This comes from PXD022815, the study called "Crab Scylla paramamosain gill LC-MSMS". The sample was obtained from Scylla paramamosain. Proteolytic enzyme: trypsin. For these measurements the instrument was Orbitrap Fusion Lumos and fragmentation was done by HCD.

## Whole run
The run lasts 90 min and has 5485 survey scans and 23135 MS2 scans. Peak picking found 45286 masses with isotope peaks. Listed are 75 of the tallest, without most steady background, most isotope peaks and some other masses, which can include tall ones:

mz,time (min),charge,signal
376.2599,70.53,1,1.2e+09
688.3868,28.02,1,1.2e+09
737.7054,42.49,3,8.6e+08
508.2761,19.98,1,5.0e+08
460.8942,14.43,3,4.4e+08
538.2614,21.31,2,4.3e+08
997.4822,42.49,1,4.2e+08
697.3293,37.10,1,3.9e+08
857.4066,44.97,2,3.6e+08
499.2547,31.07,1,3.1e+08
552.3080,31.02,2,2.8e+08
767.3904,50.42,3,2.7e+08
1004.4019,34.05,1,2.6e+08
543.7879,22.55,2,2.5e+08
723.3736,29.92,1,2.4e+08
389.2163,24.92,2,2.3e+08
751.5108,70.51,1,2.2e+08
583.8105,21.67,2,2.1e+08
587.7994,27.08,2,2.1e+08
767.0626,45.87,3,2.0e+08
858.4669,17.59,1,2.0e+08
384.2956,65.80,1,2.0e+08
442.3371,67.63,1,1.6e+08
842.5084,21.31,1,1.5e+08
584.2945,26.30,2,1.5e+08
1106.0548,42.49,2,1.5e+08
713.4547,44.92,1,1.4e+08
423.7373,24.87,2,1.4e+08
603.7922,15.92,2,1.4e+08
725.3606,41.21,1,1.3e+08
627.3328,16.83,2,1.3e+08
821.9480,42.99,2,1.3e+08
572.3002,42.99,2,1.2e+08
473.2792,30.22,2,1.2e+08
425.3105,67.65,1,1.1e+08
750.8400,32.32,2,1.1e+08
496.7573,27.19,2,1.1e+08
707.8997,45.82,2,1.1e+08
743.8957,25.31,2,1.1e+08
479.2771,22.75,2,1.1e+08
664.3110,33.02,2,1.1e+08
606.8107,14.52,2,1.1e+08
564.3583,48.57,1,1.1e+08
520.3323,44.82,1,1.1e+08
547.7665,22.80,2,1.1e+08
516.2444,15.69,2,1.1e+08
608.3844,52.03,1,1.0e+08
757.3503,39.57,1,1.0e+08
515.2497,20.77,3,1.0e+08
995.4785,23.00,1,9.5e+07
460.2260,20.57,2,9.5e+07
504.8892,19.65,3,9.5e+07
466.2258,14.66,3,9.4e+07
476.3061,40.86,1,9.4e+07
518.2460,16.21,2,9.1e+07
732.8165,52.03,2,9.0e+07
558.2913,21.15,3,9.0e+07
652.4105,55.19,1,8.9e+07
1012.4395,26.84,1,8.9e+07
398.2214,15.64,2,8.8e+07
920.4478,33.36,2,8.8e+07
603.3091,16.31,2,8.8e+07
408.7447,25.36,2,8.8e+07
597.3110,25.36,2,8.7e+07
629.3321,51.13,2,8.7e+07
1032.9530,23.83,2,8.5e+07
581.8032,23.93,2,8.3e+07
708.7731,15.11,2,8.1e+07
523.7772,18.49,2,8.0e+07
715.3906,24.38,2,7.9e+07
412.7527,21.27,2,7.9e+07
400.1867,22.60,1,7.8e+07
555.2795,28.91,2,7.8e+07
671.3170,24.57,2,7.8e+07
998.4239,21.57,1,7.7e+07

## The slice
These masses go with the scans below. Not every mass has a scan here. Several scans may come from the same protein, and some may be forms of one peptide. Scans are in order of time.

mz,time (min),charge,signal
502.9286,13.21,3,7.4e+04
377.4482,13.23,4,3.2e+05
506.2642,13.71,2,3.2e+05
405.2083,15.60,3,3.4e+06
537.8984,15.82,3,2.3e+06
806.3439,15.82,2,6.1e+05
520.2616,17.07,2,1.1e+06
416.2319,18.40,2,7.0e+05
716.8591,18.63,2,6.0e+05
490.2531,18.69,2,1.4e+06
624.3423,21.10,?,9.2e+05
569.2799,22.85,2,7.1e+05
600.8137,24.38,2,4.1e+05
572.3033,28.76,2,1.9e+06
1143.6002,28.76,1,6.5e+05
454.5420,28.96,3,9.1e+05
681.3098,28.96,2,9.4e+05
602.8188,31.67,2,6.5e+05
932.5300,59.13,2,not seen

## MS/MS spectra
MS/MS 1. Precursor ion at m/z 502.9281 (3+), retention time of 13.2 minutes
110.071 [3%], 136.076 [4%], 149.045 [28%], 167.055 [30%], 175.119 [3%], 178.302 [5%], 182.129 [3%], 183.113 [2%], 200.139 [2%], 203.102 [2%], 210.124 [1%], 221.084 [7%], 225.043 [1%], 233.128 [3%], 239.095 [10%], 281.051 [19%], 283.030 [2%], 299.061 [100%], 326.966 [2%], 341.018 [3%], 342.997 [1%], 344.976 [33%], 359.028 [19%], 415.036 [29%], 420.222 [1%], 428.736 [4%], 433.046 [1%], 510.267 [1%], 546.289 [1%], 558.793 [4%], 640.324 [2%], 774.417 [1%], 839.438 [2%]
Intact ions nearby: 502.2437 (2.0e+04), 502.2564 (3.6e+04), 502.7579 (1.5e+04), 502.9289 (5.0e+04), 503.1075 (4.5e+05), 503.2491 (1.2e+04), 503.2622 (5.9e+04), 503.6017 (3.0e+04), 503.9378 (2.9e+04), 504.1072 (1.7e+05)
Candidate sequences: {"QVYPYPGRPHHR": 0.90}
Peak labels: 110.07 = imm. H, 136.08 = imm. Y, 175.12 = y1, 200.14 = a2, 210.12 = b2-H2O, 420.22 = y7-NH3^2, 428.74 = y7^2, 510.27 = y8^2, 546.29 = y4, 558.79 = y9^2, 640.32 = y10^2, 839.44 = y7-NH3

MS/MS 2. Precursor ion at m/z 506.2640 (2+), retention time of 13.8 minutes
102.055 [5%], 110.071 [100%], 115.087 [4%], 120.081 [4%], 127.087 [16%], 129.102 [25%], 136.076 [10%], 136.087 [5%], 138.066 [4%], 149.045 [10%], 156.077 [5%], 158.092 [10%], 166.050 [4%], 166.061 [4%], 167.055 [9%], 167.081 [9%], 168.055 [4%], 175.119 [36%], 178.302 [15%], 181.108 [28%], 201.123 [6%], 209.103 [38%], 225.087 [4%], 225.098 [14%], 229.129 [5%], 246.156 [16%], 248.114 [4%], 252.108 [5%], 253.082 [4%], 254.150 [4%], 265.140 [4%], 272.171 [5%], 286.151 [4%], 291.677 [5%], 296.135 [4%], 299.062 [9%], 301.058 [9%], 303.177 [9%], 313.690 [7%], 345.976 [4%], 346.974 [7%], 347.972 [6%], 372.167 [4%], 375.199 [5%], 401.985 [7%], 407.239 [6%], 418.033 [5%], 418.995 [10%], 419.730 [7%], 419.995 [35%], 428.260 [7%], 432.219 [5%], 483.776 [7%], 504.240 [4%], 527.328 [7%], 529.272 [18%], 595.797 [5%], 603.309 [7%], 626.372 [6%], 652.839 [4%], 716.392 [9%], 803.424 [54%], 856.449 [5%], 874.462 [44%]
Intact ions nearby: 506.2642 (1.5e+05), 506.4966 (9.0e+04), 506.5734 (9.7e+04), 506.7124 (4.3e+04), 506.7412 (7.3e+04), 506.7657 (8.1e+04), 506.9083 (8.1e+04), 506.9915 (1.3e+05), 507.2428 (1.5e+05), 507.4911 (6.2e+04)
Candidate sequences: {"HASLVEEAR": 0.99}
Peak labels: 102.06 = imm. E, 110.07 = imm. H, 158.09 = y1-NH3, 175.12 = y1, 181.11 = a2, 201.12 = internal-SL, 209.10 = b2, 229.13 = y2-NH3, 246.16 = y2, 296.14 = b3, 375.20 = y3, 504.24 = y4, 603.31 = y5, 716.39 = y6, 803.42 = y7, 856.45 = y8-H2O, 874.46 = y8

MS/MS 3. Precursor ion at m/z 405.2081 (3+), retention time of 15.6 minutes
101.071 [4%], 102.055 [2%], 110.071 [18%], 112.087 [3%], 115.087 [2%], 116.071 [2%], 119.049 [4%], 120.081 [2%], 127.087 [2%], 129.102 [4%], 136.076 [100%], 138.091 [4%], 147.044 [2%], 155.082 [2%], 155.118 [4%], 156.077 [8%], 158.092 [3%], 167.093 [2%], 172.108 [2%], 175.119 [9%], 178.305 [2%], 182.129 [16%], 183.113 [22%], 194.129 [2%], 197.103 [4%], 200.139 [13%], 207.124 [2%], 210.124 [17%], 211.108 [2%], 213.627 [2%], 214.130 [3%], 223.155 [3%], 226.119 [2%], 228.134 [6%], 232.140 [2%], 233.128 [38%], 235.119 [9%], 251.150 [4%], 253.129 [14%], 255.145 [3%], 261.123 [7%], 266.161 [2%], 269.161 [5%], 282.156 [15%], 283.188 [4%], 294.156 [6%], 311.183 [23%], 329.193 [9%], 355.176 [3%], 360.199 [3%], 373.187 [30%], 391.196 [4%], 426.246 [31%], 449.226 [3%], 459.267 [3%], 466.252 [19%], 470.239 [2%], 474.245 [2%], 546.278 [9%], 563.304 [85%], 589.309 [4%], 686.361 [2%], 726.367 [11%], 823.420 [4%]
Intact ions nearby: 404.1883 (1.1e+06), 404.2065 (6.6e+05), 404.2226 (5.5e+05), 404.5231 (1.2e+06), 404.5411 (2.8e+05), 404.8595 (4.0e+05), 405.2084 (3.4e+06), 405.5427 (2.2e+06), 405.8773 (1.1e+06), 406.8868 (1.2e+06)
Candidate sequences: {"QVYPYPGRPH": 0.99}
Peak labels: 101.07 = a1, 110.07 = imm. H, 112.09 = imm. R-NH3, 127.09 = internal-PG-CO, 136.08 = imm. Y, 155.08 = internal-PG, 156.08 = y1, 200.14 = a2, 210.12 = b2-H2O, 211.11 = b2-NH3, 214.13 = internal-GR, 228.13 = b2, 233.13 = internal-YP-CO, 235.12 = y2-H2O, 253.13 = y2, 261.12 = internal-YP, 282.16 = y5^2, 311.18 = internal-PGR, 355.18 = y6-NH3^2, 373.19 = b3-H2O, 391.20 = b3, 449.23 = y4-NH3, 466.25 = y4, 470.24 = b4-H2O, 474.25 = internal-YPGR, 546.28 = y5-NH3, 563.30 = y5, 726.37 = y6, 823.42 = y7

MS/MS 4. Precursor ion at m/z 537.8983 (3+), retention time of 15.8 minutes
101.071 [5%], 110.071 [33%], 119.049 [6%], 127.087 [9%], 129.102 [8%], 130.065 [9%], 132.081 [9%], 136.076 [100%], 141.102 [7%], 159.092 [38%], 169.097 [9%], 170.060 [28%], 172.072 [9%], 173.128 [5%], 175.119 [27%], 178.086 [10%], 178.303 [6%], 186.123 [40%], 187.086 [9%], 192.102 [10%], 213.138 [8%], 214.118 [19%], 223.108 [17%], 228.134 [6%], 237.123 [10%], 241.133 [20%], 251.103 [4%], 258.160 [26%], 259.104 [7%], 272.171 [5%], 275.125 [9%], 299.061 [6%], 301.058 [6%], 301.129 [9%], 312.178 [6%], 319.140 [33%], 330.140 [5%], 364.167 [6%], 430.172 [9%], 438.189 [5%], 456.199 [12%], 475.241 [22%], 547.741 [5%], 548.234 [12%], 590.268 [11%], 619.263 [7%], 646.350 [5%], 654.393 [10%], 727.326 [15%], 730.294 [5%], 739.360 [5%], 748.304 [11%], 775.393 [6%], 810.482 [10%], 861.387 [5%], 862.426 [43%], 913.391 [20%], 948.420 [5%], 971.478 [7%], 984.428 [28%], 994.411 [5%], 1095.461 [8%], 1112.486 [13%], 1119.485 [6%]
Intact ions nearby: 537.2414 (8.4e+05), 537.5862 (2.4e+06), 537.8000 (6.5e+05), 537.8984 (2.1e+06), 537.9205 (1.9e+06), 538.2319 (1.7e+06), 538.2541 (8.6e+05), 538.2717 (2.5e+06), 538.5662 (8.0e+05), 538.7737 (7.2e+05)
Candidate sequences: {"YSGNAGNSLEYHHY": 0.99}
Peak labels: 110.07 = imm. H, 136.08 = imm. Y, 223.11 = a2, 251.10 = b2, 259.10 = internal-SGN, 301.13 = y2-H2O, 319.14 = y2, 330.14 = internal-SGNA, 430.17 = internal-EYH, 438.19 = y3-H2O, 456.20 = y3, 619.26 = y4, 730.29 = y5-H2O, 748.30 = y5, 861.39 = y6, 948.42 = y7, 1119.49 = y9

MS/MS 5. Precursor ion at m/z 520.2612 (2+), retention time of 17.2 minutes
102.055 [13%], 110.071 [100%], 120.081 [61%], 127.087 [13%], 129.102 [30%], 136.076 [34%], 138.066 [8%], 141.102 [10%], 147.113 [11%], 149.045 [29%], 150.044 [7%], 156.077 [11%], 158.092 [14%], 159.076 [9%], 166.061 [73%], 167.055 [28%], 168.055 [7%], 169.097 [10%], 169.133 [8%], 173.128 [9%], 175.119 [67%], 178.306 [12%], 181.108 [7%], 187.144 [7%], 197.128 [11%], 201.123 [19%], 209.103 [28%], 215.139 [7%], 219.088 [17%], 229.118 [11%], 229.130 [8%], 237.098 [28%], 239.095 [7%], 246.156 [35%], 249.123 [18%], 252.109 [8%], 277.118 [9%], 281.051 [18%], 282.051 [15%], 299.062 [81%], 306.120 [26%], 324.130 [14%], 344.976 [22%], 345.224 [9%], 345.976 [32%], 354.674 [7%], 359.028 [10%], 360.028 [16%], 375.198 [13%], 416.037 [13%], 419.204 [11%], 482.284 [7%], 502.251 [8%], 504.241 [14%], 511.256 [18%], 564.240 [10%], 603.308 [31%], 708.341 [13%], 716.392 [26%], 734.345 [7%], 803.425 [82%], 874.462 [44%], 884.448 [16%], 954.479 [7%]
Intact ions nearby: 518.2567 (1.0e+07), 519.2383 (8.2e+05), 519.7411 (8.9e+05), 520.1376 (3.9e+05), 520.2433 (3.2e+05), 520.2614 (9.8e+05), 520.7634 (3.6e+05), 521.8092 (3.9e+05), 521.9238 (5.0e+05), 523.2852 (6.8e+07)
Against scan 2, this peptide measures about 27.99 Da heavier. Shared peaks include scan 2's y1, y2, y3, y4, y5, y6, y7 and y8. Shifted by that mass: scan 2's b2 to 237.10, b3 to 324.13.
Candidate sequences: {"[Formyl]-HASLVEEAR": 0.90}
Peak labels: 102.06 = imm. E, 110.07 = imm. H, 138.07 = a1, 158.09 = y1-NH3, 159.08 = internal-AS, 166.06 = b1, 173.13 = internal-SL-CO, 175.12 = y1, 201.12 = internal-SL, 209.10 = a2, 219.09 = b2-H2O, 229.12 = internal-VE, 229.13 = y2-NH3, 237.10 = b2, 246.16 = y2, 306.12 = b3-H2O, 324.13 = b3, 375.20 = y3, 419.20 = b4-H2O, 504.24 = y4, 511.26 = precursor-H2O^2, 603.31 = y5, 716.39 = y6, 803.43 = y7, 874.46 = y8

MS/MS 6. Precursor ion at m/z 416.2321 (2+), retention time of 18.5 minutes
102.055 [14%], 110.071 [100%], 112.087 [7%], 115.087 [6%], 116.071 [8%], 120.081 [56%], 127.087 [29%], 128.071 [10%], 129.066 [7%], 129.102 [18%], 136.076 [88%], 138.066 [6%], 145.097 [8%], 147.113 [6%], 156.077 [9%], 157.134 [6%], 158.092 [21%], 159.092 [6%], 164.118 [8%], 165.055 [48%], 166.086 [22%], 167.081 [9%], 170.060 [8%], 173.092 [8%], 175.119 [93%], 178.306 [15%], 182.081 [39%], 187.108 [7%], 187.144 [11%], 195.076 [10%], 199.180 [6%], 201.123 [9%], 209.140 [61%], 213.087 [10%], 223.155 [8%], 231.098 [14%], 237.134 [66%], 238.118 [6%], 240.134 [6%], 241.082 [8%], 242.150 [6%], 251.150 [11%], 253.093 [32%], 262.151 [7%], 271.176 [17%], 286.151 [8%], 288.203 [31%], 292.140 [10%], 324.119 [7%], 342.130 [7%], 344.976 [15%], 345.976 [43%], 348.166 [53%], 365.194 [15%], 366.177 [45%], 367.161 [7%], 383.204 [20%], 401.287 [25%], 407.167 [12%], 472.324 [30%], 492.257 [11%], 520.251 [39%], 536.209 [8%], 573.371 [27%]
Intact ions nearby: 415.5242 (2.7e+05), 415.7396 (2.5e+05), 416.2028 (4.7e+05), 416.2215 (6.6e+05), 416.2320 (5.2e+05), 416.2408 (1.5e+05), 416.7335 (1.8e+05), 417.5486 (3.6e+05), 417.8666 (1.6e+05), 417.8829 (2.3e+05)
Candidate sequences: {"EETALLR": 0.90, "TEEALLR": 0.10}
The fragments do not clearly separate these candidates.
Peak labels (first sequence): 102.06 = a1, 112.09 = imm. R-NH3, 158.09 = y1-NH3, 175.12 = y1, 231.10 = a2, 241.08 = b2-H2O, 271.18 = y2-NH3, 288.20 = y2, 342.13 = b3-H2O, 401.29 = y3, 472.32 = y4, 573.37 = y5

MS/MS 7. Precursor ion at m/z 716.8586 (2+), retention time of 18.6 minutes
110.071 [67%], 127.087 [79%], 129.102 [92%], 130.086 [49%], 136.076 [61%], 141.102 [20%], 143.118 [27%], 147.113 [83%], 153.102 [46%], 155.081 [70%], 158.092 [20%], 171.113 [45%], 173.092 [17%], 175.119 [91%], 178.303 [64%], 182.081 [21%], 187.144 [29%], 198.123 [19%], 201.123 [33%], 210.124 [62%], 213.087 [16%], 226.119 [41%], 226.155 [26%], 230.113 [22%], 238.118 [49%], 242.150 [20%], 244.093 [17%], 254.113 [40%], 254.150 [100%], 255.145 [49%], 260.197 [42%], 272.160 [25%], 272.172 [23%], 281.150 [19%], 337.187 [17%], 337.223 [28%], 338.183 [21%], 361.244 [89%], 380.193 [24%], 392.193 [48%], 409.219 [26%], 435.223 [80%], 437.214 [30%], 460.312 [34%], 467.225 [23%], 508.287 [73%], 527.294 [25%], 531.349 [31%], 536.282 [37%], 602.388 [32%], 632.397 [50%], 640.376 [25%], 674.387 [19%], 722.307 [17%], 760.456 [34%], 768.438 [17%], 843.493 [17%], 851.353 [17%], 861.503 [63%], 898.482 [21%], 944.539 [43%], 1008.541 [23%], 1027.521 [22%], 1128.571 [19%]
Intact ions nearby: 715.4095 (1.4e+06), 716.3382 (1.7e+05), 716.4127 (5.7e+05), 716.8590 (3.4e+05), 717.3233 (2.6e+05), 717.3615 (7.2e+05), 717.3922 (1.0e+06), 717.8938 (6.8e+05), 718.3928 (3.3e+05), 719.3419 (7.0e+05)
Candidate sequences: none found

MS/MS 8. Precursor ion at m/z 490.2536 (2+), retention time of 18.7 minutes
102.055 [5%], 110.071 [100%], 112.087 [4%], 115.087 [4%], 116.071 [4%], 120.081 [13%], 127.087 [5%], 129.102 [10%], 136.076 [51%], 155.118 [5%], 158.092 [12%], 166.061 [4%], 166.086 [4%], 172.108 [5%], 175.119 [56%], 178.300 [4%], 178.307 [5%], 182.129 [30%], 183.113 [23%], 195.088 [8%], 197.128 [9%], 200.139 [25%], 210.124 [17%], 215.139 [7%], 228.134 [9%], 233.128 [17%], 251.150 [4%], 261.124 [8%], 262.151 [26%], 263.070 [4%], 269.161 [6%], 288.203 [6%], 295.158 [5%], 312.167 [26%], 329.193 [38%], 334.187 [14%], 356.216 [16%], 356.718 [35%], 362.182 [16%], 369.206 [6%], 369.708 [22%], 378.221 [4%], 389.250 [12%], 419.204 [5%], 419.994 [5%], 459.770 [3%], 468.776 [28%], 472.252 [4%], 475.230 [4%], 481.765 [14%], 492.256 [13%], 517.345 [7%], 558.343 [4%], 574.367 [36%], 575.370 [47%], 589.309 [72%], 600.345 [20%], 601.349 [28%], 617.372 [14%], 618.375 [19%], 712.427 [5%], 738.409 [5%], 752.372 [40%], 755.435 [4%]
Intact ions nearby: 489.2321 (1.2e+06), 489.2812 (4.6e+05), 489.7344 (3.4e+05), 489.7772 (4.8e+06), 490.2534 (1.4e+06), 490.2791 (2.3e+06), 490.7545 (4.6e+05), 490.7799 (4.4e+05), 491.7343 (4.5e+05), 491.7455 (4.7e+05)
Relative to scan 3, this peptide measures about 234.11 Da lighter. The peaks in common include scan 3's b2. Shifted by that mass: that scan's y5 to 329.19 (y3 here), y6 to 492.26 (y4 here), y7 to 589.31 (y5 here).
Candidate sequences: {"QVYPYPGR": 0.99}
Peak labels: 112.09 = imm. R-NH3, 136.08 = imm. Y, 158.09 = y1-NH3, 175.12 = y1, 200.14 = a2, 210.12 = b2-H2O, 228.13 = b2, 295.16 = y5^2, 312.17 = y3-NH3, 329.19 = y3, 475.23 = y4-NH3, 492.26 = y4, 589.31 = y5, 752.37 = y6

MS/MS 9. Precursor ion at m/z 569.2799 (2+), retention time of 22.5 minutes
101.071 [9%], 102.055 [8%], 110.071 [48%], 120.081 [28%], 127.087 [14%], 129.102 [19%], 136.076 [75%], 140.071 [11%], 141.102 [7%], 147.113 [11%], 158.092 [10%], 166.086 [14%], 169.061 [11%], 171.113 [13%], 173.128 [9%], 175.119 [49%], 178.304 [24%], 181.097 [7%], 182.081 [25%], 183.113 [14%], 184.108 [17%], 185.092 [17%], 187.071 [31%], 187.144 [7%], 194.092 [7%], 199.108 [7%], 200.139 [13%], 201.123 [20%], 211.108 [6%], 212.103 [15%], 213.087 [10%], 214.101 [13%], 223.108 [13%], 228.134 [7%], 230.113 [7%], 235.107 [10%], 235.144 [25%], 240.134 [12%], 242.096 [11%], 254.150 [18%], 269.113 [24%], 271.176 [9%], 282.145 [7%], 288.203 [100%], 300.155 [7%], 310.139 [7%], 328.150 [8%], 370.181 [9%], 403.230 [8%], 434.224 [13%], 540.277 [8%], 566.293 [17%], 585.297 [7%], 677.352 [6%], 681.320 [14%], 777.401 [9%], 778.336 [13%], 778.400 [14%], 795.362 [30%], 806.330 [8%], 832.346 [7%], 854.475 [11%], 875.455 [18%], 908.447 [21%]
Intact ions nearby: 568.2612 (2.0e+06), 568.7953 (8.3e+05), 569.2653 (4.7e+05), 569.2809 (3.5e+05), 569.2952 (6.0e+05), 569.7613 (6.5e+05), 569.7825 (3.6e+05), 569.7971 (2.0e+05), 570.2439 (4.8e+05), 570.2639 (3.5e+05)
Candidate sequences: {"QTLNDYDIR": 0.99}
Peak labels: 101.07 = a1, 136.08 = imm. Y, 158.09 = y1-NH3, 175.12 = y1, 212.10 = b2-H2O, 213.09 = b2-NH3, 230.11 = b2, 271.18 = y2-NH3, 288.20 = y2, 403.23 = y3, 566.29 = y4, 681.32 = y5, 778.34 = y6-NH3, 795.36 = y6, 832.35 = b7-H2O, 908.45 = y7

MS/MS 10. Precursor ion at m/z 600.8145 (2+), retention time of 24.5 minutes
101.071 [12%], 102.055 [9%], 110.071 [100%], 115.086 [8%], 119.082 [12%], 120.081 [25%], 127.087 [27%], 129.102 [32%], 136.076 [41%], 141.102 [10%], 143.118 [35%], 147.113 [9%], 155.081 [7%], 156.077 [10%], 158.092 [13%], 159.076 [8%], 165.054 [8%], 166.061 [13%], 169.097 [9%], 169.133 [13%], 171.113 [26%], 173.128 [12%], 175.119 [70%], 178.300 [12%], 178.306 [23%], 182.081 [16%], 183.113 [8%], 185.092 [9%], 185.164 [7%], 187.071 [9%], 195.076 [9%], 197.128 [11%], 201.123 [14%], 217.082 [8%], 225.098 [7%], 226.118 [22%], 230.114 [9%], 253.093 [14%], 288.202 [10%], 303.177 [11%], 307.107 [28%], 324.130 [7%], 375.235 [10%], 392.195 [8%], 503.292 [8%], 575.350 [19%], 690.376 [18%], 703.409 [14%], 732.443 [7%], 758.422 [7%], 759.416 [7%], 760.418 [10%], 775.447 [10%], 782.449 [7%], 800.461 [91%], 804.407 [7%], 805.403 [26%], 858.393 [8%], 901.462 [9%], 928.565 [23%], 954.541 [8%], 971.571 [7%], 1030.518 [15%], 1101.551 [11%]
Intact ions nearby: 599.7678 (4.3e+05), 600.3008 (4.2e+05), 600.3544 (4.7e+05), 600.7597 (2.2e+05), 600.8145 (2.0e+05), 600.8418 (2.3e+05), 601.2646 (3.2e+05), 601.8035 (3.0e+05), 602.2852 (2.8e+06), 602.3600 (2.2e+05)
Candidate sequences: {"VADDPSLQLSR": 0.95}
Peak labels: 101.07 = imm. Q, 143.12 = a2, 158.09 = y1-NH3, 171.11 = b2, 175.12 = y1, 375.24 = y3, 503.29 = y4, 703.41 = y6, 782.45 = y7-H2O, 800.46 = y7, 1030.52 = y9, 1101.55 = y10

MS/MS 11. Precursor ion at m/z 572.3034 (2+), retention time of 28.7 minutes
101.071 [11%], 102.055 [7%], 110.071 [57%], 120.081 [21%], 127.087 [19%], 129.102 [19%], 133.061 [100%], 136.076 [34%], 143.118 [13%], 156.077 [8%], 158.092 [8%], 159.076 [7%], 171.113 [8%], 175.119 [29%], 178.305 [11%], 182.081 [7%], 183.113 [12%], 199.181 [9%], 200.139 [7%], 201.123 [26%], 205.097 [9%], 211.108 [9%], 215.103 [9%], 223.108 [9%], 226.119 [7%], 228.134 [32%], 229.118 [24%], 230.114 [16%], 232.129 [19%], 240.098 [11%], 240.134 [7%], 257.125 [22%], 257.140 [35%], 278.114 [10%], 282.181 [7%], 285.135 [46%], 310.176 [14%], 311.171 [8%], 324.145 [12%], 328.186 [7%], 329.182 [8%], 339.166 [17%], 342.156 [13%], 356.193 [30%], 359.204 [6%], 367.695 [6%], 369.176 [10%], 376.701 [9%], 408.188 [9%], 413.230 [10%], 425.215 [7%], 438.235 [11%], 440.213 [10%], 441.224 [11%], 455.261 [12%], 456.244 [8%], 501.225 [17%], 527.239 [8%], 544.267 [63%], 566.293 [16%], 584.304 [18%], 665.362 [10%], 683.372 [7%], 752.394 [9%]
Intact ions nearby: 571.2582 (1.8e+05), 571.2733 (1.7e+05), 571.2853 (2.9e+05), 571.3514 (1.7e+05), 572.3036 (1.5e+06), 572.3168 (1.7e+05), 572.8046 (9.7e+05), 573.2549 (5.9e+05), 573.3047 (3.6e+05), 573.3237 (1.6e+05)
Candidate sequences: {"EVVQQVSAAVN": 0.99}
Peak labels: 101.07 = imm. Q, 102.06 = a1, 133.06 = y1, 201.12 = a2, 211.11 = b2-H2O, 215.10 = y2-NH3, 229.12 = b2, 230.11 = internal-SAA, 232.13 = y2, 310.18 = b3-H2O, 328.19 = b3, 329.18 = internal-VSAA, 356.19 = y4-H2O, 438.24 = b4-H2O, 455.26 = internal-VVQQ, 456.24 = b4, 566.29 = b5-H2O, 584.30 = b5, 665.36 = b6-H2O, 683.37 = b6, 752.39 = b7-H2O

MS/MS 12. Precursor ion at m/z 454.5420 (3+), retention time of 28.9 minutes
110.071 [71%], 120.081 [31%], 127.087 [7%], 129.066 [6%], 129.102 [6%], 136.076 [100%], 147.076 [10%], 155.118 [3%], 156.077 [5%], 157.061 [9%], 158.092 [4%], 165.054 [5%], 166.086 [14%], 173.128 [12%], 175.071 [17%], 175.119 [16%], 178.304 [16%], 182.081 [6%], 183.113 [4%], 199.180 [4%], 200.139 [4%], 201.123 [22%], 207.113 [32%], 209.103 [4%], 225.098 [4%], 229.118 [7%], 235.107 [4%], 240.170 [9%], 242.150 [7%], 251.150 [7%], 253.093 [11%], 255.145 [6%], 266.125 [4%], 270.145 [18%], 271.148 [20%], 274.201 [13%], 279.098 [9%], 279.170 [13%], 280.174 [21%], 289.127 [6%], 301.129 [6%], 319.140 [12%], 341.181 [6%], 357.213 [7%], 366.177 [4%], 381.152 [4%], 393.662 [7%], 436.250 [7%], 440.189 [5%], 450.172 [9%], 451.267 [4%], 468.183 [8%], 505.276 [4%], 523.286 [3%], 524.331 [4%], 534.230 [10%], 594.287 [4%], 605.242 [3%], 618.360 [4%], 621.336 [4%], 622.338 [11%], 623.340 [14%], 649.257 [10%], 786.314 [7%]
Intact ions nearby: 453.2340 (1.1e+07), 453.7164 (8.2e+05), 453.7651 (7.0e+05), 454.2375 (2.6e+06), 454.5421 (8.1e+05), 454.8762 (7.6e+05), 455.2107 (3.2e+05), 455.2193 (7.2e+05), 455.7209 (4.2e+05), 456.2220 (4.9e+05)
Candidate sequences: {"AYDLLHDAGSHY": 0.90}
Peak labels: 110.07 = imm. H, 136.08 = imm. Y, 182.08 = y1, 207.11 = a2, 235.11 = b2, 301.13 = y2-H2O, 319.14 = y2, 366.18 = internal-LHD, 381.15 = internal-HDAG, 393.66 = y7^2, 534.23 = y5, 649.26 = y6, 786.31 = y7

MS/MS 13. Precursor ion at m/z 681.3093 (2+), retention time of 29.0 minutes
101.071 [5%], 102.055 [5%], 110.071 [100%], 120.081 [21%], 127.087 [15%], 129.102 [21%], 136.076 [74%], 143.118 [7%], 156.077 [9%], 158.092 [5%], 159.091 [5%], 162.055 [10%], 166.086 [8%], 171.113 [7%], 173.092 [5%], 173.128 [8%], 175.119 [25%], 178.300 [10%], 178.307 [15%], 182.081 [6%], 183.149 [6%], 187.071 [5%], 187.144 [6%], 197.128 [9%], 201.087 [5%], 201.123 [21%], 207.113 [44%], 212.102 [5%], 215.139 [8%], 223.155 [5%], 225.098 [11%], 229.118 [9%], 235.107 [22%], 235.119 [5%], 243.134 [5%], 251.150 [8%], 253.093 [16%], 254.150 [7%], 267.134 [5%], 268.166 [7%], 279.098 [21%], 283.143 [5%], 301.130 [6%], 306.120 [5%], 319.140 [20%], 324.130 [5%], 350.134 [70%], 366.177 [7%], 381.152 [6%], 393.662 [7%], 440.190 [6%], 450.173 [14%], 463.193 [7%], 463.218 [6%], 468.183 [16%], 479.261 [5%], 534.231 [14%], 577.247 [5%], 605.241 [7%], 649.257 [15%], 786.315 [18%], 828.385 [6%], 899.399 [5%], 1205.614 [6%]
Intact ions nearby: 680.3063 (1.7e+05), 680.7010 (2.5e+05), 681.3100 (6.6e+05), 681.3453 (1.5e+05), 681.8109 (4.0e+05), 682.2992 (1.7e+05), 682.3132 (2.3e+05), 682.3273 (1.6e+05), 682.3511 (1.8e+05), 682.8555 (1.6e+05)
The same neutral mass as scan 12, at another charge and at about the same time. The peaks in common include scan 12's b2, y1, y2, y5, y6, y7 and y7^2.
Candidate sequences: {"AYDLLHDAGSHY": 0.99}
Peak labels: 110.07 = imm. H, 136.08 = imm. Y, 182.08 = y1, 187.07 = internal-DA, 201.12 = internal-DL-CO, 207.11 = a2, 223.16 = internal-LH-CO, 225.10 = internal-SH, 229.12 = internal-DL, 235.11 = b2, 251.15 = internal-LH, 253.09 = internal-HD, 279.10 = internal-YD, 301.13 = y2-H2O, 319.14 = y2, 324.13 = internal-HDA, 350.13 = b3, 366.18 = internal-LHD, 381.15 = internal-HDAG, 393.66 = y7^2, 463.19 = y4, 463.22 = b4, 479.26 = internal-DLLH, 534.23 = y5, 649.26 = y6, 786.32 = y7, 828.39 = b7, 899.40 = y8

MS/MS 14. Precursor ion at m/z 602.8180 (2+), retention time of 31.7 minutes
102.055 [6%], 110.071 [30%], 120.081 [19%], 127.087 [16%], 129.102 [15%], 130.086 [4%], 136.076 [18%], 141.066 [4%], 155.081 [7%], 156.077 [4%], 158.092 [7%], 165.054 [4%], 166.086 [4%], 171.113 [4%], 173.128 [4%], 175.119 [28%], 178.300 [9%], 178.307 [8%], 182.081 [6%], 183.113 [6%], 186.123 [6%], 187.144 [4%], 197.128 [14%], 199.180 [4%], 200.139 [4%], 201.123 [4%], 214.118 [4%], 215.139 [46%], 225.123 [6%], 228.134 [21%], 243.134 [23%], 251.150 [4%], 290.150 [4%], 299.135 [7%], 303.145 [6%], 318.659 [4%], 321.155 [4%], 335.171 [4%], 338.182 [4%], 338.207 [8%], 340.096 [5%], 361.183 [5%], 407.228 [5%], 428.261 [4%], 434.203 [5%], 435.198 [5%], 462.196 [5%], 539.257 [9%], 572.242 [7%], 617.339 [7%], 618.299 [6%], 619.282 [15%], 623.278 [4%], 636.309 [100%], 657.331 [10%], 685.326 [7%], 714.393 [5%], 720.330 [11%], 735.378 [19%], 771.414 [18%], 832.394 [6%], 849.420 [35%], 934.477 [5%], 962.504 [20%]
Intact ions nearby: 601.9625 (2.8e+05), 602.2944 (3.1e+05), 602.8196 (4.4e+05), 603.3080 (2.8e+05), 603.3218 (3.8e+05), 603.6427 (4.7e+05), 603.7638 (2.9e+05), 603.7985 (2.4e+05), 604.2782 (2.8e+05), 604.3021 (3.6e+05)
Candidate sequences: {"ELLNVPSNYR": 0.99}
Peak labels: 102.06 = a1, 136.08 = imm. Y, 158.09 = y1-NH3, 175.12 = y1, 186.12 = internal-NV-CO, 197.13 = internal-VP, 200.14 = internal-LN-CO, 214.12 = internal-NV, 215.14 = a2, 225.12 = b2-H2O, 228.13 = internal-LN, 243.13 = b2, 299.14 = internal-PSN, 318.66 = y5^2, 321.16 = y2-NH3, 338.18 = y2, 338.21 = b3-H2O, 435.20 = y3-NH3, 462.20 = internal-PSNY, 539.26 = y4, 618.30 = y5-H2O, 619.28 = y5-NH3, 636.31 = y5, 735.38 = y6, 832.39 = y7-NH3, 849.42 = y7, 962.50 = y8

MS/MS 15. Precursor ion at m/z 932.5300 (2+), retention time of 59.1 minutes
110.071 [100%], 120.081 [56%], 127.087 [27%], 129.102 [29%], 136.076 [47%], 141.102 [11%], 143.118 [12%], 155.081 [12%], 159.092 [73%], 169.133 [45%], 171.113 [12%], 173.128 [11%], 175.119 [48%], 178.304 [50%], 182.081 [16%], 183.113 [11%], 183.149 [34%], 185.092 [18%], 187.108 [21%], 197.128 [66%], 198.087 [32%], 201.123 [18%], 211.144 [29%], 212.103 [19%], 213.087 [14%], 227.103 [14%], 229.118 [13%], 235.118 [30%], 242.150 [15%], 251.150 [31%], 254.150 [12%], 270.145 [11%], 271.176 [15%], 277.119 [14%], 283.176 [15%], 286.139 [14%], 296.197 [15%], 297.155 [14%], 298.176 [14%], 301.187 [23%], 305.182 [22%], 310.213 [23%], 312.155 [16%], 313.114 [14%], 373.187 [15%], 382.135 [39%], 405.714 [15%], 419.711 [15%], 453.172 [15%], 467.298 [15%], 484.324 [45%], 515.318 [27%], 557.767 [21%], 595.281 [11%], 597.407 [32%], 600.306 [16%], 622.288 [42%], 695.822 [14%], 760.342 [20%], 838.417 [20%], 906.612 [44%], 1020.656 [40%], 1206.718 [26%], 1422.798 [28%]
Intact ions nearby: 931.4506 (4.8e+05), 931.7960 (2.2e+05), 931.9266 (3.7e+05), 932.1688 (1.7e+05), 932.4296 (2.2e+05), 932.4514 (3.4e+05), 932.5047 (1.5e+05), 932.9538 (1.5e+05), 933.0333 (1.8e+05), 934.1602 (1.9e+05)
Candidate sequences: {"GTGLITDADNPLVLPVLR": 0.90}
Peak labels: 175.12 = y1, 198.09 = b3-H2O, 271.18 = y2-NH3, 467.30 = y4-NH3, 484.32 = y4, 597.41 = y5, 906.61 = y8, 1020.66 = y9, 1206.72 = y11, 1422.80 = y13

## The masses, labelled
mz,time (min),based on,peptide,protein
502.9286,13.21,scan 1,QVYPYPGRPHHR,Fibrinogen C-terminal domain-containing protein (A0AAW0U822)
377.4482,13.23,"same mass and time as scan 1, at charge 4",QVYPYPGRPHHR,Fibrinogen C-terminal domain-containing protein (A0AAW0U822)
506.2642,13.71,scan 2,HASLVEEAR,Fibrinogen C-terminal domain-containing protein (A0AAW0U822)
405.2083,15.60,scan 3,QVYPYPGRPH,Fibrinogen C-terminal domain-containing protein (A0AAW0U822)
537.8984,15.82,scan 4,YSGNAGNSLEYHHY,Fibrinogen C-terminal domain-containing protein (A0AAW0U822)
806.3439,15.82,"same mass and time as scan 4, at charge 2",YSGNAGNSLEYHHY,Fibrinogen C-terminal domain-containing protein (A0AAW0U822)
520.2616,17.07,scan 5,[Formyl]-HASLVEEAR,Fibrinogen C-terminal domain-containing protein (A0AAW0U822)
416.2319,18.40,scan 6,EETALLR,Cartilage oligomeric matrix protein (A0AAW0SIJ1)
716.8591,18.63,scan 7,unlabelled,-
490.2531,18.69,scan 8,QVYPYPGR,Fibrinogen C-terminal domain-containing protein (A0AAW0U822)
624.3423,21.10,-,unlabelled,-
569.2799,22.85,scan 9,QTLNDYDIR,Casein kinase II subunit alpha (A0AAW0TSN1)
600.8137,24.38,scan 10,VADDPSLQLSR,Dolichyl-diphosphooligosaccharide--protein glycosyltransferase 48 kDa subunit (A0AAW0SKQ4)
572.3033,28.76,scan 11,EVVQQVSAAVN,Fibrinogen C-terminal domain-containing protein (A0AAW0U822)
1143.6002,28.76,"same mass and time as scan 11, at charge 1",EVVQQVSAAVN,Fibrinogen C-terminal domain-containing protein (A0AAW0U822)
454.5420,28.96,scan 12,AYDLLHDAGSHY,Phosphonoacetaldehyde hydrolase (A0AAW0SXM9)
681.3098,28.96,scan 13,AYDLLHDAGSHY,Phosphonoacetaldehyde hydrolase (A0AAW0SXM9)
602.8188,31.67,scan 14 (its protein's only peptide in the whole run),ELLNVPSNYR,phosphoserine transaminase (A0AAW0TJ91) (rests on one peptide)
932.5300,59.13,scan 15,GTGLITDADNPLVLPVLR,Dolichyl-diphosphooligosaccharide--protein glycosyltransferase 48 kDa subunit (A0AAW0SKQ4)

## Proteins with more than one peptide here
- Scans 1, 2, 3, 4, 5, 8 and 11: 6 peptides of Fibrinogen C-terminal domain-containing protein (O3P69_005763, A0AAW0U822). These scans cover residues 68-87, 111-122 and 222-235 of its 400 residues.
- Scans 10 and 15: 2 peptides of Dolichyl-diphosphooligosaccharide--protein glycosyltransferase 48 kDa subunit (O3P69_008365, A0AAW0SKQ4). These scans cover residues 63-73 and 184-201 of its 443 residues.